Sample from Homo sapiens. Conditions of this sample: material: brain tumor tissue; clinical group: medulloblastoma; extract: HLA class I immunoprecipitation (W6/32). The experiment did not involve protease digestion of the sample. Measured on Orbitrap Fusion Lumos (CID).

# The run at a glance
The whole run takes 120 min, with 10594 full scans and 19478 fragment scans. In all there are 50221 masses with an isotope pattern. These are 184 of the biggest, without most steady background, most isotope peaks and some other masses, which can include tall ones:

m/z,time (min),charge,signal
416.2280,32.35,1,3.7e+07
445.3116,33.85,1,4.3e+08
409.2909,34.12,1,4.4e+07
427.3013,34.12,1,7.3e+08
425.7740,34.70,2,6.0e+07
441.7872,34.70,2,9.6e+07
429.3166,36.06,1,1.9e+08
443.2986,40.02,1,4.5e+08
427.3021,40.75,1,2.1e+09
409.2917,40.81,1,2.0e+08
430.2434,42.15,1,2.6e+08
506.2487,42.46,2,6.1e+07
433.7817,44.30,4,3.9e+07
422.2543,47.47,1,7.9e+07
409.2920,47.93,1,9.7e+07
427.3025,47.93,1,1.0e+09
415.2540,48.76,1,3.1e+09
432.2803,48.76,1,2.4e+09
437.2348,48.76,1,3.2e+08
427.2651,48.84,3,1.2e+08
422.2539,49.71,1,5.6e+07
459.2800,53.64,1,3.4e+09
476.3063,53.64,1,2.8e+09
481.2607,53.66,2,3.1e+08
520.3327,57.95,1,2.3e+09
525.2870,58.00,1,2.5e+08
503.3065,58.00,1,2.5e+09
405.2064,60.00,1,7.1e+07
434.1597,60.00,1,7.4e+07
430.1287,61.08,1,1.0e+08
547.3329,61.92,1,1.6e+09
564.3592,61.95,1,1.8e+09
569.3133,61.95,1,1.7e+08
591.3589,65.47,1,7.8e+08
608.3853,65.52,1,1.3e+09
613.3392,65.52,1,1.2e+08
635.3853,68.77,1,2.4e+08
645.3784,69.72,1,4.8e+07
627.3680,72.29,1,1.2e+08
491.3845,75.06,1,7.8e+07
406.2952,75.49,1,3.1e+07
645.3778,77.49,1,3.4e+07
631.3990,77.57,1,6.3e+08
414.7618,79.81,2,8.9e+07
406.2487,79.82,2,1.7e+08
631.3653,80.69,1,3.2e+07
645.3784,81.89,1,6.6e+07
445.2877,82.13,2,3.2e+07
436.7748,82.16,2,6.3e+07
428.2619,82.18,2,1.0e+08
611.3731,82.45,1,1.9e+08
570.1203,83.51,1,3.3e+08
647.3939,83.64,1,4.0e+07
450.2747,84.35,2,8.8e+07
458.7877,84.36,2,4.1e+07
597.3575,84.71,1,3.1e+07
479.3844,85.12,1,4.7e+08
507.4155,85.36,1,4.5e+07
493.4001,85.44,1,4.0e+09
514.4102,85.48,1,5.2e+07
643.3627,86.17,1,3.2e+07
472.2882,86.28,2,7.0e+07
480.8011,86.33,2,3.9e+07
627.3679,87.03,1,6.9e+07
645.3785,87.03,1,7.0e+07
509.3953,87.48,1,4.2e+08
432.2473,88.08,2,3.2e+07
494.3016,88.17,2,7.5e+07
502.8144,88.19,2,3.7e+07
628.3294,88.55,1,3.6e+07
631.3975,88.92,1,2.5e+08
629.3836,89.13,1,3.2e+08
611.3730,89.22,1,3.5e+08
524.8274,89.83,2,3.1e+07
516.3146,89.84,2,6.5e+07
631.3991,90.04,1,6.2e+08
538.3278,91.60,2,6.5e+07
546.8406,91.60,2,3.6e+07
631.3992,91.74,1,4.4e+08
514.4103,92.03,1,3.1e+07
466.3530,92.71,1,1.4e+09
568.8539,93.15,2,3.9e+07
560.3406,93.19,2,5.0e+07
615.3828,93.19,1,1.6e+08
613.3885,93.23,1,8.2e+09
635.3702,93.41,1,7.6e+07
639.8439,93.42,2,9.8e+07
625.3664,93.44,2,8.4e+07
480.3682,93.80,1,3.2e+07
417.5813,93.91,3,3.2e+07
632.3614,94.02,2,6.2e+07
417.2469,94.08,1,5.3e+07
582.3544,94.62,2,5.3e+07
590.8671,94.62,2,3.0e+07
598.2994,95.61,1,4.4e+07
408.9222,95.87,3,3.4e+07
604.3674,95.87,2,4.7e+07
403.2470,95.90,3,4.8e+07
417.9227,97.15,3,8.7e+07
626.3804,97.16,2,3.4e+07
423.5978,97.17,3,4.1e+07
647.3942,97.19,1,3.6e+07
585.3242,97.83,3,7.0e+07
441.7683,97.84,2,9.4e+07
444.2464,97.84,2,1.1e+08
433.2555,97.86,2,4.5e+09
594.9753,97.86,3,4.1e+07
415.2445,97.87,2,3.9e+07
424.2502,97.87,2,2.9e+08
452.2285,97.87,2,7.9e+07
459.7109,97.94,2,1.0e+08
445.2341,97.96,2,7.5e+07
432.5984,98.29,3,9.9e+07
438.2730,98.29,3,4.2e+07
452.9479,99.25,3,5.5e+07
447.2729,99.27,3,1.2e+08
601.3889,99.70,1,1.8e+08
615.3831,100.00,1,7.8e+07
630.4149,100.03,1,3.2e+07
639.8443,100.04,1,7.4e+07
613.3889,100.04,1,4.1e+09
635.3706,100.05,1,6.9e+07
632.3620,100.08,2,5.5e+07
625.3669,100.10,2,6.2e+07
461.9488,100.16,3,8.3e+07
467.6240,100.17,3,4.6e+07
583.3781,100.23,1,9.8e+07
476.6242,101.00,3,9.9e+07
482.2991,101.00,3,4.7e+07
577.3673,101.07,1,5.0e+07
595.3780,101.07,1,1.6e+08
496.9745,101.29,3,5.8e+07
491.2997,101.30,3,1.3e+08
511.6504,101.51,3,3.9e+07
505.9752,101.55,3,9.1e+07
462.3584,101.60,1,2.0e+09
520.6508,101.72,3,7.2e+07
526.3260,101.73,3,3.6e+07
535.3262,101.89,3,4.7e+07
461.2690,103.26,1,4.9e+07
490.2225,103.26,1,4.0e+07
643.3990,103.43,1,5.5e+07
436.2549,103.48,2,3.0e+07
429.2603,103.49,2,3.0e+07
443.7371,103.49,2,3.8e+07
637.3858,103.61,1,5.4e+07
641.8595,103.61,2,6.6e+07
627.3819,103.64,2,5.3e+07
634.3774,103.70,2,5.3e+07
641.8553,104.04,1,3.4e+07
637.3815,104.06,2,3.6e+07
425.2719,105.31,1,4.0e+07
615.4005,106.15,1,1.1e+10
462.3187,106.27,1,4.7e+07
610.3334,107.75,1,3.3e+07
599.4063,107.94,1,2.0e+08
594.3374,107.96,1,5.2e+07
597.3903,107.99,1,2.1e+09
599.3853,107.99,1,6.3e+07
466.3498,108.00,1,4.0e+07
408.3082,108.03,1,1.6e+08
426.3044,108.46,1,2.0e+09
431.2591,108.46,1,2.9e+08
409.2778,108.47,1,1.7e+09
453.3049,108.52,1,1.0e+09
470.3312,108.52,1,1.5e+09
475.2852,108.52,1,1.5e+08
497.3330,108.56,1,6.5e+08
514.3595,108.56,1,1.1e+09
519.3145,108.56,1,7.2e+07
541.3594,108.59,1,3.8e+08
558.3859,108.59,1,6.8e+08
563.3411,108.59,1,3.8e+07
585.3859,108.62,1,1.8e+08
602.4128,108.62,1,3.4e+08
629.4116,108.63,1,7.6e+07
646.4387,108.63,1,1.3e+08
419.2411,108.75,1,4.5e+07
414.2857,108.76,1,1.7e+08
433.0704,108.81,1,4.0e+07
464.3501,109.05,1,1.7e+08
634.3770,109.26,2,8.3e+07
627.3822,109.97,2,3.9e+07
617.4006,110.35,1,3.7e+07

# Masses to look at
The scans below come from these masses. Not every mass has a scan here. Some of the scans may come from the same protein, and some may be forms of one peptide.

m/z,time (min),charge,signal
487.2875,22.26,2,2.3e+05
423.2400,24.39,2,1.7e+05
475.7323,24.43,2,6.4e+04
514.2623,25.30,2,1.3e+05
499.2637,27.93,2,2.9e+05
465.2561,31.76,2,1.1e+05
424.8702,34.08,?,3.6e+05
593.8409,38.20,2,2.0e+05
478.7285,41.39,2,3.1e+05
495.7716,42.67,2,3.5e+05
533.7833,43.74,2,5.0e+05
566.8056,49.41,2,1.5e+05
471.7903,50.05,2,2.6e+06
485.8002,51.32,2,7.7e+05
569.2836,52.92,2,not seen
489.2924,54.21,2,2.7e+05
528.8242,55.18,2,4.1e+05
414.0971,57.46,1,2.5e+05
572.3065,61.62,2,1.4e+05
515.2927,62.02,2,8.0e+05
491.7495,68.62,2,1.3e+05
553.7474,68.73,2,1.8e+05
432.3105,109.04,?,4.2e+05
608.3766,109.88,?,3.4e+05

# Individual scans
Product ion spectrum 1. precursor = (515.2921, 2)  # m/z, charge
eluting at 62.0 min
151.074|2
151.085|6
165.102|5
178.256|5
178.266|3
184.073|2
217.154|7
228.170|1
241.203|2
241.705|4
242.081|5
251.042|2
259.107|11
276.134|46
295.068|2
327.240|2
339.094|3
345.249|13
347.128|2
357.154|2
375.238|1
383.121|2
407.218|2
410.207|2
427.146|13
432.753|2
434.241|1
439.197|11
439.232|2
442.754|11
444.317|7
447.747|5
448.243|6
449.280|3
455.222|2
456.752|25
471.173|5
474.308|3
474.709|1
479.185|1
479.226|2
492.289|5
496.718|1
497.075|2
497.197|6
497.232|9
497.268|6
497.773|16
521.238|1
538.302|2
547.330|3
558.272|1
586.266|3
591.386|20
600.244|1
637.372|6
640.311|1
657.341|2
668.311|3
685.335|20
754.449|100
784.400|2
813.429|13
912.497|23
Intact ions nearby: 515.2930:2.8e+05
Candidate peptides:
1) FQYFVKVV | 99%
Protein: Endoplasmic reticulum-Golgi intermediate compartment protein 3 (ERGIC3, Q9Y282)
Labelled peaks: 217.154 is y2, 228.170 is int(VK), 259.107 is b2-NH3, 276.134 is b2, 327.240 is y3-H2O, 345.249 is y3, 375.238 is int(FVK), 407.218 is b6++, 410.207 is int(YFV), 439.197 is b3, 444.317 is y4, 447.747 is b7-H2O++, 448.243 is b7-NH3++, 456.752 is b7++, 474.308 is int(FVKV), 538.302 is int(YFVK), 558.272 is a4, 586.266 is b4, 591.386 is y5, 657.341 is a5, 668.311 is b5-NH3, 685.335 is b5, 754.449 is y6, 813.429 is b6, 912.497 is b7

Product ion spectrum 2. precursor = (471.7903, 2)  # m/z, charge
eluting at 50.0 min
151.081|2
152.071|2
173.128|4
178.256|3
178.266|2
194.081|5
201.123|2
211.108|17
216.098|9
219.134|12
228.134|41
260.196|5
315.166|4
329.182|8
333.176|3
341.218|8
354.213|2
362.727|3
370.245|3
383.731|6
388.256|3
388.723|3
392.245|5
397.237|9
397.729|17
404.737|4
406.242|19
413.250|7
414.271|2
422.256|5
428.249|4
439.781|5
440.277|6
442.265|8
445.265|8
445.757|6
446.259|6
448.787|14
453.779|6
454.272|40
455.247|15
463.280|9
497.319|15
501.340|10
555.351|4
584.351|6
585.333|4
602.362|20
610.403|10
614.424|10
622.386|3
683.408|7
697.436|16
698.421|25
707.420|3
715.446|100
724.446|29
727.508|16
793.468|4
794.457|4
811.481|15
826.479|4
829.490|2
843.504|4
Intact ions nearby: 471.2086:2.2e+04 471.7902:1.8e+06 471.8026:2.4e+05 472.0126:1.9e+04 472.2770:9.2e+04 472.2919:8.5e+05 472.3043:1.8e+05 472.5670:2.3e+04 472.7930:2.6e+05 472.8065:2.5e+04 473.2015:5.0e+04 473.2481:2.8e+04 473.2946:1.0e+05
Candidate peptides:
1) VQLRLNSI | 99%
Protein: Serine/threonine-protein phosphatase 2A 65 kDa regulatory subunit A alpha isoform (PPP2R1A, P30153) (or a close relative)
Labelled peaks: 201.123 is y2-H2O, 211.108 is b2-NH3, 219.134 is y2, 228.134 is b2, 315.166 is y3-H2O, 333.176 is y3, 341.218 is b3, 354.213 is b6-NH3++, 362.727 is b6++, 397.237 is b7-H2O++, 397.729 is b7-NH3++, 406.242 is b7++, 413.250 is y7-H2O++, 422.256 is y7++, 428.249 is y4-H2O, 446.259 is y4, 463.280 is precursor-NH3++, 497.319 is b4, 584.351 is y5-H2O, 585.333 is y5-NH3, 602.362 is y5, 610.403 is b5, 697.436 is y6-H2O, 698.421 is y6-NH3, 707.420 is b6-NH3, 715.446 is y6, 724.446 is b6, 793.468 is b7-H2O, 794.457 is b7-NH3, 811.481 is b7, 826.479 is y7-NH3, 843.504 is y7

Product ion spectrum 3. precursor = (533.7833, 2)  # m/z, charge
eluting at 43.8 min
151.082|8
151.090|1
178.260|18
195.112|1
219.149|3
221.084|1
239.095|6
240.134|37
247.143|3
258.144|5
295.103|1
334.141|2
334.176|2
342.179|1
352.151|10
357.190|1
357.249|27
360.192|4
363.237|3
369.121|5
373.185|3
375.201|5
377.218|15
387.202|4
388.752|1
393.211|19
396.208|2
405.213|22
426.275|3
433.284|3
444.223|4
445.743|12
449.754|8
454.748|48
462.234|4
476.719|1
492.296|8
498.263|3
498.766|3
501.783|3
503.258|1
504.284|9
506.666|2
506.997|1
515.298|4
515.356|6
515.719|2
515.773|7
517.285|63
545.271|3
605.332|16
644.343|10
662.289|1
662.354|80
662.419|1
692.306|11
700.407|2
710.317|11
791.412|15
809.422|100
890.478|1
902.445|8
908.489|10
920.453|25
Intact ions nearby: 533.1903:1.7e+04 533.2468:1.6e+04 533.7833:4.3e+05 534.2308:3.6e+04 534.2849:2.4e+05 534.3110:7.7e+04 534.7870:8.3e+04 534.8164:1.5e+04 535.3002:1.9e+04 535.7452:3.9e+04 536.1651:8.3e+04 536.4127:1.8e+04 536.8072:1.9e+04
Candidate peptides:
1) ASVFGTM(+15.99)PLK | 99%
Protein: Exostosin-2 (EXT2, Q93063)
Labelled peaks: 219.149 is int(VF-CO), 240.134 is b3-H2O, 247.143 is int(VF), 258.144 is b3, 334.176 is int(SVF), 357.249 is y3, 377.218 is a4, 387.202 is b4-H2O, 396.208 is y7-H2O++, 405.213 is b4, 444.223 is b5-H2O, 445.743 is y8-H2O++, 454.748 is y8++, 462.234 is b5, 498.263 is y9++, 498.766 is y9++ isotope, 501.783 is precursor-CH4SO++, 504.284 is y4, 545.271 is b6-H2O, 605.332 is y5, 644.343 is y6-H2O, 662.354 is y6, 692.306 is b7-H2O, 710.317 is b7, 791.412 is y7-H2O, 809.422 is y7, 890.478 is y8-H2O, 902.445 is b9-H2O, 908.489 is y8, 920.453 is b9

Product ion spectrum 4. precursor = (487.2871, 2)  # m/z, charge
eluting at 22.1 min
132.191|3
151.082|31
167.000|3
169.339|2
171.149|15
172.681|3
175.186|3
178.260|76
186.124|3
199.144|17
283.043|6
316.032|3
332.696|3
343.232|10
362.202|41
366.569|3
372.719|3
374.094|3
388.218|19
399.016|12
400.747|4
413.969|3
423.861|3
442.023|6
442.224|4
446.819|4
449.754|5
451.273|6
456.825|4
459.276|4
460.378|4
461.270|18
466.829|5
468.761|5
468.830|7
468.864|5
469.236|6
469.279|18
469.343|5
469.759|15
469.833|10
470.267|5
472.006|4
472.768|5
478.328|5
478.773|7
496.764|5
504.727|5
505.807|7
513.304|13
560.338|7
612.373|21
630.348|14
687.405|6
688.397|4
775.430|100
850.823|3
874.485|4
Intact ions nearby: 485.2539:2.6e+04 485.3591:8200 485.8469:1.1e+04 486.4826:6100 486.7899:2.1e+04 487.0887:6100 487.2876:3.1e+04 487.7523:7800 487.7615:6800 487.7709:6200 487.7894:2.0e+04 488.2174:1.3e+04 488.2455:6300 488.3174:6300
Candidate peptides:
1) VVGSVAVSEK-(-0.98) | 60%
2) VVSVQSVQK | 10%
3) another sequence or form | 30%
Another sequence also explains some of the peaks.
Protein: Methenyltetrahydrofolate synthase domain-containing protein (MTHFSD, Q2M296), if the peptide is right
Labelled peaks (first sequence): 171.149 is a2, 199.144 is b2, 362.202 is y3, 388.218 is y8++, 461.270 is y4, 478.773 is precursor-NH3++, 513.304 is b6, 612.373 is b7, 775.430 is y8

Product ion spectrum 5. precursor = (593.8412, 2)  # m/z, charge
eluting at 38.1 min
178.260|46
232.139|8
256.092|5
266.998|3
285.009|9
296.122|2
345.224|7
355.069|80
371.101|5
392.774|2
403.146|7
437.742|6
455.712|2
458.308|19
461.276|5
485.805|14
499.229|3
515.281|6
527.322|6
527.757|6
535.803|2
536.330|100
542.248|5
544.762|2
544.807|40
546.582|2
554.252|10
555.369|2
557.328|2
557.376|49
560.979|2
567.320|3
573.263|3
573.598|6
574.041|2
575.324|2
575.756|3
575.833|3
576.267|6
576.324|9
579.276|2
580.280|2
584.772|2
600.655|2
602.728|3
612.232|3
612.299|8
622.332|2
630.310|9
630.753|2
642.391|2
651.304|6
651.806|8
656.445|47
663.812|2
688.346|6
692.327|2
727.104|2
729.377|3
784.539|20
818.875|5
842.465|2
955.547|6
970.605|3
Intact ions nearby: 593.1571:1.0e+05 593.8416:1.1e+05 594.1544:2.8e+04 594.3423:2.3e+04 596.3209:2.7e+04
Candidate peptides:
1) DTGEKVVLIGR | 99%
Protein: Sideroflexin-3 (SFXN3, Q9BWM7)
Labelled peaks: 232.139 is y2, 256.092 is b3-H2O, 345.224 is y3, 392.774 is y7++, 403.146 is b4, 458.308 is y4, 485.805 is y9++, 527.322 is y10-H2O++, 536.330 is y10++, 557.376 is y5, 612.299 is b6-H2O, 630.310 is b6, 656.445 is y6, 729.377 is b7, 784.539 is y7, 842.465 is b8, 955.547 is b9, 970.605 is y9

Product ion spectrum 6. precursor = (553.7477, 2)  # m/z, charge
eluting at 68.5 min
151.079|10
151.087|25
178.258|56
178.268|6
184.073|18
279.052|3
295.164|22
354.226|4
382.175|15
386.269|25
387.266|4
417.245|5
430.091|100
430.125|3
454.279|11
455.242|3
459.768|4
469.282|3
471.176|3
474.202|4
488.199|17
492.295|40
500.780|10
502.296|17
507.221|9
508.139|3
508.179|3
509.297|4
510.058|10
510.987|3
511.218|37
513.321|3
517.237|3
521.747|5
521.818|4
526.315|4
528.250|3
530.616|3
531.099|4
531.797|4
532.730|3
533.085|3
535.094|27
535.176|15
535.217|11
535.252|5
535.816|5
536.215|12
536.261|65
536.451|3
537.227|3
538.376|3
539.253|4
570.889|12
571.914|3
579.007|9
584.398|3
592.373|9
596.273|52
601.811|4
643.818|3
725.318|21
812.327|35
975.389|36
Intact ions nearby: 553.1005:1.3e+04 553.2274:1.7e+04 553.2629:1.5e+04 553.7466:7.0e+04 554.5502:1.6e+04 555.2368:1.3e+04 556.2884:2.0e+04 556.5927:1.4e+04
Candidate peptides:
1) FAYEGPM(+15.99)YL | 99%
Protein: RING finger protein 145 (RNF145, Q96MT1)
Labelled peaks: 295.164 is y2, 382.175 is b3, 511.218 is b4, 521.747 is precursor-CH4SO++, 539.253 is y4, 596.273 is y5, 725.318 is y6, 812.327 is b7, 975.389 is b8

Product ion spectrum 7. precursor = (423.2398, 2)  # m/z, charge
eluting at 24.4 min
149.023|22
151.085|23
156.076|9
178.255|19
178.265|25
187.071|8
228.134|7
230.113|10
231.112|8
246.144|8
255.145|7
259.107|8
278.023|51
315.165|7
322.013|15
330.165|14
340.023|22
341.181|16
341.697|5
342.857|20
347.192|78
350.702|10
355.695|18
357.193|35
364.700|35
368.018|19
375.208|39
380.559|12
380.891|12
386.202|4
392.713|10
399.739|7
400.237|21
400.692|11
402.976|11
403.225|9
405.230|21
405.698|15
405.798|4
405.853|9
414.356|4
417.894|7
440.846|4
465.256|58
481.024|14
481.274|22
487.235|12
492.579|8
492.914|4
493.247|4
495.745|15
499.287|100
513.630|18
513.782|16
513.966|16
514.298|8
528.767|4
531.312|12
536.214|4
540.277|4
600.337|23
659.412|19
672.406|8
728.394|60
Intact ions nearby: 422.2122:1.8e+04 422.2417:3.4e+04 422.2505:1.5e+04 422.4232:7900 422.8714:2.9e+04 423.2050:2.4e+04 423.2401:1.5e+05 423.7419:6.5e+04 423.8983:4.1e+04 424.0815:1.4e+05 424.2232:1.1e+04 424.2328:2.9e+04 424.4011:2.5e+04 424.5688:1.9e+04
Candidate peptides:
1) GEKAITQV | 99%
Protein: Insulin-like growth factor-binding protein 7 (IGFBP7, Q16270)
Labelled peaks: 187.071 is b2, 228.134 is y2-H2O, 246.144 is y2, 315.165 is b3, 330.165 is y3-NH3, 347.192 is y3, 355.695 is b7-H2O++, 364.700 is b7++, 386.202 is b4, 481.274 is b5-H2O, 499.287 is b5, 531.312 is y5, 600.337 is b6, 659.412 is y6, 728.394 is b7

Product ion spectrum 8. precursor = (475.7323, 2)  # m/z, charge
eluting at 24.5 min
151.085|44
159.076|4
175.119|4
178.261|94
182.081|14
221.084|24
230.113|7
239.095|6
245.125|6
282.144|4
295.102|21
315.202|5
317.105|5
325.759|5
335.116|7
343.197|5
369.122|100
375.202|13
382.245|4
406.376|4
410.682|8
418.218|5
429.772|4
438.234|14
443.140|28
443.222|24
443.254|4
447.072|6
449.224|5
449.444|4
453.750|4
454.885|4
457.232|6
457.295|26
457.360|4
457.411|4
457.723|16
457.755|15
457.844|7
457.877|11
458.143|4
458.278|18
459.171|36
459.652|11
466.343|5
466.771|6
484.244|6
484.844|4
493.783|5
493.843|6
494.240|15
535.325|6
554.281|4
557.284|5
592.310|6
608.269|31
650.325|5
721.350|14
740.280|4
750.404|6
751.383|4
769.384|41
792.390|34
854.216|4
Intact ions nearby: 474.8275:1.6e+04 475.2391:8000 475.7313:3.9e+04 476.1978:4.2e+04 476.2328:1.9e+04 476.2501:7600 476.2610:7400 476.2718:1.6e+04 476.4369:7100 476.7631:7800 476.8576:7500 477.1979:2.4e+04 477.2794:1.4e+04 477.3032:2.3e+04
Candidate peptides:
1) SAAITHSTY | 99%
Protein: Nucleolar protein 4-like (NOL4L, Q96MY1)
Labelled peaks: 159.076 is b2, 182.081 is y1, 230.113 is b3, 315.202 is a4, 343.197 is b4, 608.269 is y5, 650.325 is b7-H2O, 721.350 is y6, 769.384 is b8, 792.390 is y7

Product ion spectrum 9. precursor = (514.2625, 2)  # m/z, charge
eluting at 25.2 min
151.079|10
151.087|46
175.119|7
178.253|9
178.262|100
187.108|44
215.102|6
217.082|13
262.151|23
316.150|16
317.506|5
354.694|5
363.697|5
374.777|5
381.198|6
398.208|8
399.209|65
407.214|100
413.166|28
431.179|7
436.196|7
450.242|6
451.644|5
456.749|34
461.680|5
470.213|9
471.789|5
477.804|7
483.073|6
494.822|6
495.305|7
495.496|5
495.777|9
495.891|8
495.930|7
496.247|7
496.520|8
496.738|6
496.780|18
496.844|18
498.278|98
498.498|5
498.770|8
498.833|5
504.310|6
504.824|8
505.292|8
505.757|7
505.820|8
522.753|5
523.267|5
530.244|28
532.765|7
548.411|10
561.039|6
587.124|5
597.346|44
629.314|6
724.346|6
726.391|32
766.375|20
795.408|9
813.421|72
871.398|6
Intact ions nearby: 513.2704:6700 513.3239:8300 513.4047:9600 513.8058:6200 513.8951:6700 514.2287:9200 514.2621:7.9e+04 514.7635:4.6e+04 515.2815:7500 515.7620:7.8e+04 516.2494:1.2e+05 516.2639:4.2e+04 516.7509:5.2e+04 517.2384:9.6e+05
Candidate peptides:
1) DVSEVVHSR | 99%
Protein: Disks large homolog 3 (DLG3, Q92796)
Labelled peaks: 175.119 is y1, 187.108 is a2, 215.102 is b2, 217.082 is int(SE), 262.151 is y2, 316.150 is int(VSE), 354.694 is y6-H2O++, 363.697 is y6++, 381.198 is y3-H2O, 398.208 is y7-H2O++, 399.209 is y3, 407.214 is y7++, 413.166 is b4-H2O, 431.179 is b4, 456.749 is y8++, 498.278 is y4, 530.244 is b5, 597.346 is y5, 629.314 is b6, 726.391 is y6, 766.375 is b7, 795.408 is y7-H2O, 813.421 is y7

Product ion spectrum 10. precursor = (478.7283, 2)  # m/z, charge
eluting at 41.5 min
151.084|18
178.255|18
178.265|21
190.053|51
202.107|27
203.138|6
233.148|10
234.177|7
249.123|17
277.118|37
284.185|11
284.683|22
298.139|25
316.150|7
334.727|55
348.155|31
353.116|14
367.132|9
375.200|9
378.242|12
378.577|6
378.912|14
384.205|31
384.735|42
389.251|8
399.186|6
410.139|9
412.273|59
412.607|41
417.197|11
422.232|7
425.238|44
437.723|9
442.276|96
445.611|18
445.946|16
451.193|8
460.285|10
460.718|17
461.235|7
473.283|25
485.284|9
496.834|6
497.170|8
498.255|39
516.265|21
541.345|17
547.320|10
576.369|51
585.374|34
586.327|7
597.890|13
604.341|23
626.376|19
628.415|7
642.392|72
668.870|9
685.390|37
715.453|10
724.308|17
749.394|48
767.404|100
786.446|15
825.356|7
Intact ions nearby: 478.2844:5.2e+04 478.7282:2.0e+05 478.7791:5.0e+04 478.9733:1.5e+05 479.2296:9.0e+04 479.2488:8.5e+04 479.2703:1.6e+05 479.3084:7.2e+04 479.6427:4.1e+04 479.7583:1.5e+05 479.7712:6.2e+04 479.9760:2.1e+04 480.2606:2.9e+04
Candidate peptides:
1) (+42.01)-M(+15.99)YGSARTI | 99%
Protein: ERC protein 2 (ERC2, O15083)
Labelled peaks: 190.053 is b1, 233.148 is y2, 353.116 is b2, 375.200 is y7-H2O++, 384.205 is y7++, 389.251 is y3, 410.139 is b3, 442.276 is y4-H2O, 460.285 is y4, 497.170 is b4, 547.320 is y5, 586.327 is y6-H2O, 604.341 is y6, 724.308 is b6, 749.394 is y7-H2O, 767.404 is y7, 825.356 is b7
Further peaks fit a co-eluting peptide: DSITVPVAR, 2+, precursor 479.27. Ions: 316.150 is b3, 417.197 is b4, 516.265 is b5, 541.345 is y5, 642.392 is y6

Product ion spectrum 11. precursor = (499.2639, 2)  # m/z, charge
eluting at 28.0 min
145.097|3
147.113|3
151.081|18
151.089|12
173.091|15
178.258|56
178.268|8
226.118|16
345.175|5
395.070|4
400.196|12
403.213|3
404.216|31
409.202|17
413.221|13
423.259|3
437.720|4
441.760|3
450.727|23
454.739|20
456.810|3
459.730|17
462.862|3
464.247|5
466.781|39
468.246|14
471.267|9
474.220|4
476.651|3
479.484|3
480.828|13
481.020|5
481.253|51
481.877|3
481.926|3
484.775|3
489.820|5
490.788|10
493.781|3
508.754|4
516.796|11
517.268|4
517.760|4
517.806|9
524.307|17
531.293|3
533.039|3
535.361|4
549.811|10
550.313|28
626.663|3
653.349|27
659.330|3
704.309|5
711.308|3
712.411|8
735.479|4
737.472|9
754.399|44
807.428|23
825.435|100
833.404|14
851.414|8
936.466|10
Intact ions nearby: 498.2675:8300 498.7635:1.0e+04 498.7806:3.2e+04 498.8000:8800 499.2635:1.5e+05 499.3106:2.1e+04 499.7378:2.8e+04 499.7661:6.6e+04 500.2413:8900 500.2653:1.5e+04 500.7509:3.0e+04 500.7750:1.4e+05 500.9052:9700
Candidate peptides:
1) ATATETYIK | 99%
Protein: Unconventional myosin-Va (MYO5A, Q9Y4I1)
Labelled peaks: 145.097 is a2, 147.113 is y1, 173.091 is b2, 226.118 is b3-H2O, 345.175 is b4, 404.216 is y7-H2O++, 413.221 is y7++, 423.259 is y3, 454.739 is y8-H2O++, 474.220 is b5, 524.307 is y4, 653.349 is y5, 754.399 is y6, 807.428 is y7-H2O, 825.435 is y7, 833.404 is b8-H2O, 851.414 is b8

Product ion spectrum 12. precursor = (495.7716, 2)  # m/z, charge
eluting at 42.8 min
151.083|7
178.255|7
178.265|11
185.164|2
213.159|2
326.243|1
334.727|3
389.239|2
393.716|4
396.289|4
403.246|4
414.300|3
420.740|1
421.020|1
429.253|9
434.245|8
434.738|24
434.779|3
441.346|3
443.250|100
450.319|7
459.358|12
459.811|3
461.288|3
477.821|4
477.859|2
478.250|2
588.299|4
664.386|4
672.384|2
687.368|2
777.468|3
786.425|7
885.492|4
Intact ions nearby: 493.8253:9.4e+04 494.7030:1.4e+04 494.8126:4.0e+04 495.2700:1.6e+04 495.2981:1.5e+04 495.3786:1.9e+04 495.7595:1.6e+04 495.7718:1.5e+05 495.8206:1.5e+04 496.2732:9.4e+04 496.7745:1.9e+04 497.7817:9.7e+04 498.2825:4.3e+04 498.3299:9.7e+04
Candidate peptides:
1) FRVPTANVS | 99%
Protein: Glyceraldehyde-3-phosphate dehydrogenase (GAPDH, P04406)
Labelled peaks: 393.716 is b7++, 403.246 is b3, 434.245 is b8-H2O++, 434.738 is b8-NH3++, 443.250 is b8++, 588.299 is y6, 672.384 is b6, 687.368 is y7, 786.425 is b7, 885.492 is b8

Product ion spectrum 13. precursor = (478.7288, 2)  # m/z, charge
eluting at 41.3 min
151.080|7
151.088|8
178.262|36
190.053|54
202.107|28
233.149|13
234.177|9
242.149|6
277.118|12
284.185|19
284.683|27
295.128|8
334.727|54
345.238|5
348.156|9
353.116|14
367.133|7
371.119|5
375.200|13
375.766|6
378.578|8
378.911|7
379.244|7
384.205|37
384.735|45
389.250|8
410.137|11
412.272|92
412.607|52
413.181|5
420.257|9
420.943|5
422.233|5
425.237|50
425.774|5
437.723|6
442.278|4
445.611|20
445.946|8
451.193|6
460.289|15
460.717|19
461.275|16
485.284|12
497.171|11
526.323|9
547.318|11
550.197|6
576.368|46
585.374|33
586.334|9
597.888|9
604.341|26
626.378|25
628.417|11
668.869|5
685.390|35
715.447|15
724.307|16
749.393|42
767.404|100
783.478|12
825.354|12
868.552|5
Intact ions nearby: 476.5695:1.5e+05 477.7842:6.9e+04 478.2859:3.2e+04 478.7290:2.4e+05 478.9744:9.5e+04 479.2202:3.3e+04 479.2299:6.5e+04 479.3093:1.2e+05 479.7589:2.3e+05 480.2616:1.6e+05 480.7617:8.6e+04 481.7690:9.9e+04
Same precursor as scan 10 and at about the same time. Shared peaks include that scan's b7, y2, y3, y4, y5, y6, y7 and y7++.
Candidate peptides:
1) (+42.01)-M(+15.99)YGSARTI | 99%
Protein: ERC protein 2 (ERC2, O15083)
Labelled peaks: 190.053 is b1, 233.149 is y2, 353.116 is b2, 375.200 is y7-H2O++, 384.205 is y7++, 389.250 is y3, 410.137 is b3, 413.181 is b7++, 442.278 is y4-H2O, 460.289 is y4, 497.171 is b4, 547.318 is y5, 550.197 is b5-H2O, 586.334 is y6-H2O, 604.341 is y6, 724.307 is b6, 749.393 is y7-H2O, 767.404 is y7, 825.354 is b7

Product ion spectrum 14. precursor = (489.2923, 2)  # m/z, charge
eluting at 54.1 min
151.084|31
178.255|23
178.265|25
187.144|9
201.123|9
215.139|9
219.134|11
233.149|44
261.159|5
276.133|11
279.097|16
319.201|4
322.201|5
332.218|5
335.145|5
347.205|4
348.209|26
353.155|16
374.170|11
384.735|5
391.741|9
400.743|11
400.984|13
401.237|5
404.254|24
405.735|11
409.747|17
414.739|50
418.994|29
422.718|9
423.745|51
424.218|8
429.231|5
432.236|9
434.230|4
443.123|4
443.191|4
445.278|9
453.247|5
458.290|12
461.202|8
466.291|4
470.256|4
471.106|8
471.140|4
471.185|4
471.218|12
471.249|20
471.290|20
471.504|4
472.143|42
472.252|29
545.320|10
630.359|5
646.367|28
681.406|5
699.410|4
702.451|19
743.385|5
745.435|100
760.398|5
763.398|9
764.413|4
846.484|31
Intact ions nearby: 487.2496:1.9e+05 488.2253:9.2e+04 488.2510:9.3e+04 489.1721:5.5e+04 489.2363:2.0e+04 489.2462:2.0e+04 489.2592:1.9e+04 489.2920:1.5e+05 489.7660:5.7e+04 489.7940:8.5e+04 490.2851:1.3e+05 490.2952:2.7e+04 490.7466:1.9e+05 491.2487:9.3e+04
Candidate peptides:
1) FQRLTVTI | 99%
Protein: Phospholipid-transporting ATPase ABCA3 (ABCA3, Q99758)
Labelled peaks: 215.139 is y2-H2O, 233.149 is y2, 276.133 is b2, 332.218 is y3, 414.739 is b7-H2O++, 423.745 is b7++, 432.236 is b3, 545.320 is b4, 646.367 is b5, 702.451 is y6, 745.435 is b6, 846.484 is b7

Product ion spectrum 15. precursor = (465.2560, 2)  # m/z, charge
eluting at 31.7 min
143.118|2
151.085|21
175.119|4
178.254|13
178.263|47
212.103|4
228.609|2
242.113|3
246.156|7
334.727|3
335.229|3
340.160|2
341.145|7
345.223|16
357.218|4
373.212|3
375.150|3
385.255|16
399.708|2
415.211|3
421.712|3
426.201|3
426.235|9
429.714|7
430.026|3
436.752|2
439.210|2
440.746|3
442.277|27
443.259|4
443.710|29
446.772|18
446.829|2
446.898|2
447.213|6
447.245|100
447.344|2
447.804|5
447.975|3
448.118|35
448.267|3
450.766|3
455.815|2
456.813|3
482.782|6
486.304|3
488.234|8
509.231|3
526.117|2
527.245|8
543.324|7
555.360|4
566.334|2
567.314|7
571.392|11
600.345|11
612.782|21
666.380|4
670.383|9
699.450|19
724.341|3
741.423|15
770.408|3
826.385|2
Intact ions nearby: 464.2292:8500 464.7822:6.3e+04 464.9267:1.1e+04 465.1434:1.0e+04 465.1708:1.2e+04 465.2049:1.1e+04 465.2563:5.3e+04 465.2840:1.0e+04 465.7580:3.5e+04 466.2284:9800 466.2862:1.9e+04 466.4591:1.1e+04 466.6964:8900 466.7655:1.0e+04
Candidate peptides:
1) STADLPVAR | 99%
Protein: A-kinase anchor protein 14 (AKAP14, Q86UN6)
Labelled peaks: 175.119 is y1, 242.113 is b3-H2O, 246.156 is y2, 345.223 is y3, 375.150 is b4, 442.277 is y4, 488.234 is b5, 555.360 is y5, 670.383 is y6, 741.423 is y7

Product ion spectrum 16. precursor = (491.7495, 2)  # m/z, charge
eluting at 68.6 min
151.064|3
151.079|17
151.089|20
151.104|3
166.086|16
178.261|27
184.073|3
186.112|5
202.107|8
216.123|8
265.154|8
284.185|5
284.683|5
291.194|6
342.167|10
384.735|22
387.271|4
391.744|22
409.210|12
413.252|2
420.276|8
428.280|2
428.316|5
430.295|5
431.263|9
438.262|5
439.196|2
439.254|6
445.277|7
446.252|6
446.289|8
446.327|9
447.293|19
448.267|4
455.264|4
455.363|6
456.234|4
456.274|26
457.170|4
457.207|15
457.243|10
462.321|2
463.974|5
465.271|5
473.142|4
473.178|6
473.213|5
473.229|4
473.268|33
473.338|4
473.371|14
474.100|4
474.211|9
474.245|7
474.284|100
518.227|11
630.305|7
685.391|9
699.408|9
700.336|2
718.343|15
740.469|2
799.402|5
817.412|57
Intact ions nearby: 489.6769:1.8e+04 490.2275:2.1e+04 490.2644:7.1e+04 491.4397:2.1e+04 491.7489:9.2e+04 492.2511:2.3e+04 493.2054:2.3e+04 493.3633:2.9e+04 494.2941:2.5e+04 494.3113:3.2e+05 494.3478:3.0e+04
Candidate peptides:
1) AAM(+15.99)LDTVVF | 90%
Protein: 26S proteasome non-ATPase regulatory subunit 14 (PSMD14, O00487)
Labelled peaks: 166.086 is y1, 265.154 is y2, 465.271 is y4, 518.227 is b5, 700.336 is b7-H2O, 718.343 is b7, 799.402 is b8-H2O, 817.412 is b8

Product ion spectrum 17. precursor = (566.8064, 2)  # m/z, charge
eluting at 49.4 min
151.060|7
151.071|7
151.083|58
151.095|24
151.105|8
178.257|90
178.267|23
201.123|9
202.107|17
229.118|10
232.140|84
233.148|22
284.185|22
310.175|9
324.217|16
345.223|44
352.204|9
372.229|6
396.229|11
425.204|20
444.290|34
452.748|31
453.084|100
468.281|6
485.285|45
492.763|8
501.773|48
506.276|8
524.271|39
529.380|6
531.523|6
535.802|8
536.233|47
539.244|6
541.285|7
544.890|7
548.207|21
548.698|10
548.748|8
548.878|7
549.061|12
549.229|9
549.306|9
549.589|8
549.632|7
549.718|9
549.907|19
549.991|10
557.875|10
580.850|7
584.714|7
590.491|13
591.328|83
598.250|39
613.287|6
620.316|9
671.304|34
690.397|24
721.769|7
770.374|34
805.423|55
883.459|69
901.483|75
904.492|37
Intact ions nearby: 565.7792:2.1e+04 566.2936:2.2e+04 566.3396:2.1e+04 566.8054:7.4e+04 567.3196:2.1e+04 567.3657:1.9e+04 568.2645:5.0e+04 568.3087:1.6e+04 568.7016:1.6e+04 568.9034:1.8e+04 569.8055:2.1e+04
Candidate peptides:
1) EVVDVM(+15.99)VIGR | 99%
Protein: Gephyrin (GPHN, Q9NQX3)
Labelled peaks: 201.123 is a2, 229.118 is b2, 232.140 is y2, 310.175 is b3-H2O, 345.223 is y3, 425.204 is b4-H2O, 444.290 is y4, 452.748 is y8++, 524.271 is b5-H2O, 591.328 is y5, 671.304 is b6-H2O, 690.397 is y6, 770.374 is b7-H2O, 805.423 is y7, 883.459 is b8-H2O, 904.492 is y8

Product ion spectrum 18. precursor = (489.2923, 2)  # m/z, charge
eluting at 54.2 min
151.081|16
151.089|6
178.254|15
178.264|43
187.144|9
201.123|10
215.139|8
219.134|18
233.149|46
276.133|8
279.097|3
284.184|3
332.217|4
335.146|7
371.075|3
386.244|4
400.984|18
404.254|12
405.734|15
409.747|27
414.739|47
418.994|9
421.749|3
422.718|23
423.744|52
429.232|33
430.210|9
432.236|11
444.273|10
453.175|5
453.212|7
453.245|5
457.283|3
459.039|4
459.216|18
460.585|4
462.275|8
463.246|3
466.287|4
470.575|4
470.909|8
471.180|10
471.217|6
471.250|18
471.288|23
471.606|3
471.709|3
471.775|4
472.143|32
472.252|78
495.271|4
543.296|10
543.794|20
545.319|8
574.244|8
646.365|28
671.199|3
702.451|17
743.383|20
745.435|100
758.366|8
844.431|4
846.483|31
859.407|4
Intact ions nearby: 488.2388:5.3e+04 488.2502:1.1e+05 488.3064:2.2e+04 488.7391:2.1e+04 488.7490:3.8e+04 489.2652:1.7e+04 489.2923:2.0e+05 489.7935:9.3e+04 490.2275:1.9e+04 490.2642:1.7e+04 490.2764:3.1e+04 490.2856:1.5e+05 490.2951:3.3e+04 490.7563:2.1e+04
The same precursor as scan 14 and at about the same time. Recurring here: that scan's b4, b5, b6, b7, b7++, y2, y3 and y6.
Candidate peptides:
1) FQRLTVTI | 99%
Protein: Phospholipid-transporting ATPase ABCA3 (ABCA3, Q99758)
Labelled peaks: 215.139 is y2-H2O, 233.149 is y2, 276.133 is b2, 332.217 is y3, 414.739 is b7-H2O++, 423.744 is b7++, 432.236 is b3, 545.319 is b4, 646.365 is b5, 702.451 is y6, 745.435 is b6, 846.483 is b7

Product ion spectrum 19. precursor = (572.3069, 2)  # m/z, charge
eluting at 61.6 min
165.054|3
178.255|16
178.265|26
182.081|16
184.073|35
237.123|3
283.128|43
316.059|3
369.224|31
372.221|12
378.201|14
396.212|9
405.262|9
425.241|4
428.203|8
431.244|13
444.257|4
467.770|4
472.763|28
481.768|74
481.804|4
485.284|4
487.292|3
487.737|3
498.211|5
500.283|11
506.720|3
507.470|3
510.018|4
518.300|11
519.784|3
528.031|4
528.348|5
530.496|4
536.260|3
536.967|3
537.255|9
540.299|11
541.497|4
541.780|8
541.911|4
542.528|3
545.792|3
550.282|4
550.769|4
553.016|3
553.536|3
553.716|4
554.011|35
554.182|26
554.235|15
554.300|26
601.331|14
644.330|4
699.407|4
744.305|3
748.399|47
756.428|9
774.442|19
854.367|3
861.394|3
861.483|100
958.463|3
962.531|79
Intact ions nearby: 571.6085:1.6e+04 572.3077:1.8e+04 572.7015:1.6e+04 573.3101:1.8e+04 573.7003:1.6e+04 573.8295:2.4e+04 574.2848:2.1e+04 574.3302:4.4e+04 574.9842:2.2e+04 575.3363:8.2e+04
Candidate peptides:
1) RTLETFLTY | 99%
Protein: Ras-specific guanine nucleotide-releasing factor 1 (RASGRF1, Q13972)
Labelled peaks: 182.081 is y1, 283.128 is y2, 378.201 is y3-H2O, 396.212 is y3, 431.244 is b7++, 472.763 is b8-H2O++, 481.768 is b8++, 500.283 is b4, 601.331 is b5, 644.330 is y5, 748.399 is b6, 861.483 is b7, 962.531 is b8

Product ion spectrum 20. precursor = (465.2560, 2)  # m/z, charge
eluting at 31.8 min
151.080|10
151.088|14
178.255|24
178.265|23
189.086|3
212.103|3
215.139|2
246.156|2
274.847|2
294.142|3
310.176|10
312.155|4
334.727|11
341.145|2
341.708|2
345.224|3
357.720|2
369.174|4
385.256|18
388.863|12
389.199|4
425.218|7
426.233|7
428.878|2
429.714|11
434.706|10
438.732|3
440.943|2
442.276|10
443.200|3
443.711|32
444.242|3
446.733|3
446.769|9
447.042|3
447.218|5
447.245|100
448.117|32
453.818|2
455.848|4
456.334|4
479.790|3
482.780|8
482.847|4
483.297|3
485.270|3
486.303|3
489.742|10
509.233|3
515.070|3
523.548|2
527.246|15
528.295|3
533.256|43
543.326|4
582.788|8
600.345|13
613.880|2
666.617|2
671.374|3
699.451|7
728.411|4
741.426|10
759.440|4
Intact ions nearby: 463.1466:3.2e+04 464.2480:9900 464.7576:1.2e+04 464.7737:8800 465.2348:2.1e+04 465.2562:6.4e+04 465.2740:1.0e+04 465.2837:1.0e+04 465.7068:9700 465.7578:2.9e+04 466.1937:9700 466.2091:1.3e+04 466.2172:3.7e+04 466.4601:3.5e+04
Same precursor as scan 15 and at about the same time. Shared peaks include scan 15's y2, y3, y4 and y7.
Candidate peptides:
1) STADLPVAR | 90%
Protein: A-kinase anchor protein 14 (AKAP14, Q86UN6)
Labelled peaks: 189.086 is b2, 246.156 is y2, 345.224 is y3, 442.276 is y4, 741.426 is y7

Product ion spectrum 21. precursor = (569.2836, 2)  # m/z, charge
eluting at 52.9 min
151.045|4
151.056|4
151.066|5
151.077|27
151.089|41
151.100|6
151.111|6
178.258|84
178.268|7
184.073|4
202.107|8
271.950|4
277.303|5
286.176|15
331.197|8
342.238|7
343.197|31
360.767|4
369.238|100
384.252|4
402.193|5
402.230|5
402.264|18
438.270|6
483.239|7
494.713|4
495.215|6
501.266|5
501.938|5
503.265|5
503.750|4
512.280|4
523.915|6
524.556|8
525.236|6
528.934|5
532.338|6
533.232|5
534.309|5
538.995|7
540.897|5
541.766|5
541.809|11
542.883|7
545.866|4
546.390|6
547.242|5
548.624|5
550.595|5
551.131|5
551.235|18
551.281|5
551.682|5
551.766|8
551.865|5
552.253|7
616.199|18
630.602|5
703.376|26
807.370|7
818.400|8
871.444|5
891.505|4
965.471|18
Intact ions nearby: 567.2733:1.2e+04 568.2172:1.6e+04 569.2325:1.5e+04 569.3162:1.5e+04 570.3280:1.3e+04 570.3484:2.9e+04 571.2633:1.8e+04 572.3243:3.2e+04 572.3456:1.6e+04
Candidate peptides:
1) ATFDPFGAPSK | 70%
2) another sequence or form | 30%
Protein: Auxilin (DNAJC6, O75061), if the peptide is right
Labelled peaks: 331.197 is y3, 402.230 is y4, 483.239 is y9++, 703.376 is y7, 807.370 is b8, 818.400 is y8, 965.471 is y9

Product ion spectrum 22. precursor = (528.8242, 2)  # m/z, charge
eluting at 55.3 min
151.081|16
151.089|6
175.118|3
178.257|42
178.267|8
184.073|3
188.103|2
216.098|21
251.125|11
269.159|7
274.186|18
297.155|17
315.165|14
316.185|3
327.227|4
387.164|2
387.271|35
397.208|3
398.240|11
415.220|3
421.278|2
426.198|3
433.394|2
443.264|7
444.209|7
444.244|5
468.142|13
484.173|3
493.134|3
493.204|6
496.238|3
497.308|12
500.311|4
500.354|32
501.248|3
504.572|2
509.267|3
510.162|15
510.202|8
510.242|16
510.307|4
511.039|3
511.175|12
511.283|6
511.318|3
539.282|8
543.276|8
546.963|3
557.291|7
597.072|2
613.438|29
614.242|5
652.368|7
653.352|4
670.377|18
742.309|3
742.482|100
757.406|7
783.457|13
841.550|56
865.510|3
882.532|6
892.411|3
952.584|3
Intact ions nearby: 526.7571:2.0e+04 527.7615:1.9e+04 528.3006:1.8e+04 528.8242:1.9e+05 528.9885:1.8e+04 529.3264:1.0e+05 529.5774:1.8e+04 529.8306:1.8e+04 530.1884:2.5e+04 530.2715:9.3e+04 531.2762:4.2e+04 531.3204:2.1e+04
Candidate peptides:
1) NTVELIIVR | 99%
Protein: Erbin (ERBIN, Q96RT1)
Labelled peaks: 175.118 is y1, 188.103 is a2, 216.098 is b2, 274.186 is y2, 297.155 is b3-H2O, 315.165 is b3, 387.271 is y3, 421.278 is y7++, 426.198 is b4-H2O, 444.209 is b4, 500.354 is y4, 539.282 is b5-H2O, 557.291 is b5, 613.438 is y5, 652.368 is b6-H2O, 653.352 is b6-NH3, 670.377 is b6, 742.482 is y6, 783.457 is b7, 841.550 is y7, 882.532 is b8

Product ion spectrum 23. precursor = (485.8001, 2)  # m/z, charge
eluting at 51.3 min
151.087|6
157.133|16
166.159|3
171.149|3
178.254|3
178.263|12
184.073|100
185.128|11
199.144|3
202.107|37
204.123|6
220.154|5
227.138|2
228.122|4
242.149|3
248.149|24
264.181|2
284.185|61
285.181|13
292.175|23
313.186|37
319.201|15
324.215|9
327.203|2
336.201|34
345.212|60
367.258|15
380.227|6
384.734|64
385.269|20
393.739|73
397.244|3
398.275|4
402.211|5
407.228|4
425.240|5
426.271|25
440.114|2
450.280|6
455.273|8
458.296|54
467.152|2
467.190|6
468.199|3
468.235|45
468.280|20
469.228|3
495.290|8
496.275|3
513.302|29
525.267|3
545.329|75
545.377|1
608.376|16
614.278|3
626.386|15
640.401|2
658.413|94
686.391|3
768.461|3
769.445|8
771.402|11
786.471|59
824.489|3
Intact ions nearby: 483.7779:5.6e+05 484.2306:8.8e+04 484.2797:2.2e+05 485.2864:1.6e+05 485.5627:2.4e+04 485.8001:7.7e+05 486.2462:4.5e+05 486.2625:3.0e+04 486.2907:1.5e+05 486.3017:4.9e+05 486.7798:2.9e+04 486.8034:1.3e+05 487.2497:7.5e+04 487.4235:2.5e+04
Candidate peptides:
1) QIAITVPKT | 85%
2) another sequence or form | 15%
Protein: Eukaryotic translation initiation factor 4 gamma 3 (EIF4G3, O43432)
Labelled peaks: 242.149 is b2, 313.186 is b3, 327.203 is y3-H2O, 345.212 is y3, 398.275 is a4, 426.271 is b4, 545.329 is y5, 608.376 is b6-H2O, 626.386 is b6, 640.401 is y6-H2O, 658.413 is y6

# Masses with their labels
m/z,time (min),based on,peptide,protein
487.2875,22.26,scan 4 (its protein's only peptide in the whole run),VVGSVAVSEK-(-0.98) (uncertain),"MTHFSD, if the peptide is right (rests on one peptide)"
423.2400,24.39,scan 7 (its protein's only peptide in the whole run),GEKAITQV,IGFBP7 (rests on one peptide)
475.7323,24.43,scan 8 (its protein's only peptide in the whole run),SAAITHSTY,NOL4L (rests on one peptide)
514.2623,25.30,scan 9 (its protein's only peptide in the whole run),DVSEVVHSR,DLG3 (rests on one peptide)
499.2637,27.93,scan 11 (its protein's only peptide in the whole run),ATATETYIK,MYO5A (rests on one peptide)
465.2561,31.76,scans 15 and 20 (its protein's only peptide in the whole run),STADLPVAR,AKAP14 (rests on one peptide)
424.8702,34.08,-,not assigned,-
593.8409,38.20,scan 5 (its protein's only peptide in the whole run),DTGEKVVLIGR,SFXN3 (rests on one peptide)
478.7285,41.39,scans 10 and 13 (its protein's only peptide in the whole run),(+42.01)-M(+15.99)YGSARTI,ERC2 (rests on one peptide)
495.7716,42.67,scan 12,FRVPTANVS,GAPDH
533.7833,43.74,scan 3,ASVFGTM(+15.99)PLK,EXT2
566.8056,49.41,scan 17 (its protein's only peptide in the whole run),EVVDVM(+15.99)VIGR,GPHN (rests on one peptide)
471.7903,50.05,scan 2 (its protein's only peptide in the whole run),VQLRLNSI,PPP2R1A (or a close relative) (rests on one peptide)
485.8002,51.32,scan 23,QIAITVPKT,EIF4G3
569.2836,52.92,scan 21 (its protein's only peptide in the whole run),ATFDPFGAPSK (uncertain),"DNAJC6, if the peptide is right (rests on one peptide)"
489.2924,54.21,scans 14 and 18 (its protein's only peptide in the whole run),FQRLTVTI,ABCA3 (rests on one peptide)
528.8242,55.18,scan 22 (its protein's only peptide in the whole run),NTVELIIVR,ERBIN (rests on one peptide)
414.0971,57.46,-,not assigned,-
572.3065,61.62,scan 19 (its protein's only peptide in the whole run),RTLETFLTY,RASGRF1 (rests on one peptide)
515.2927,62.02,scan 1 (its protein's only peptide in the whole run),FQYFVKVV,ERGIC3 (rests on one peptide)
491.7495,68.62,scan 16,AAM(+15.99)LDTVVF,PSMD14
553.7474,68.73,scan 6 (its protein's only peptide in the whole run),FAYEGPM(+15.99)YL,RNF145 (rests on one peptide)
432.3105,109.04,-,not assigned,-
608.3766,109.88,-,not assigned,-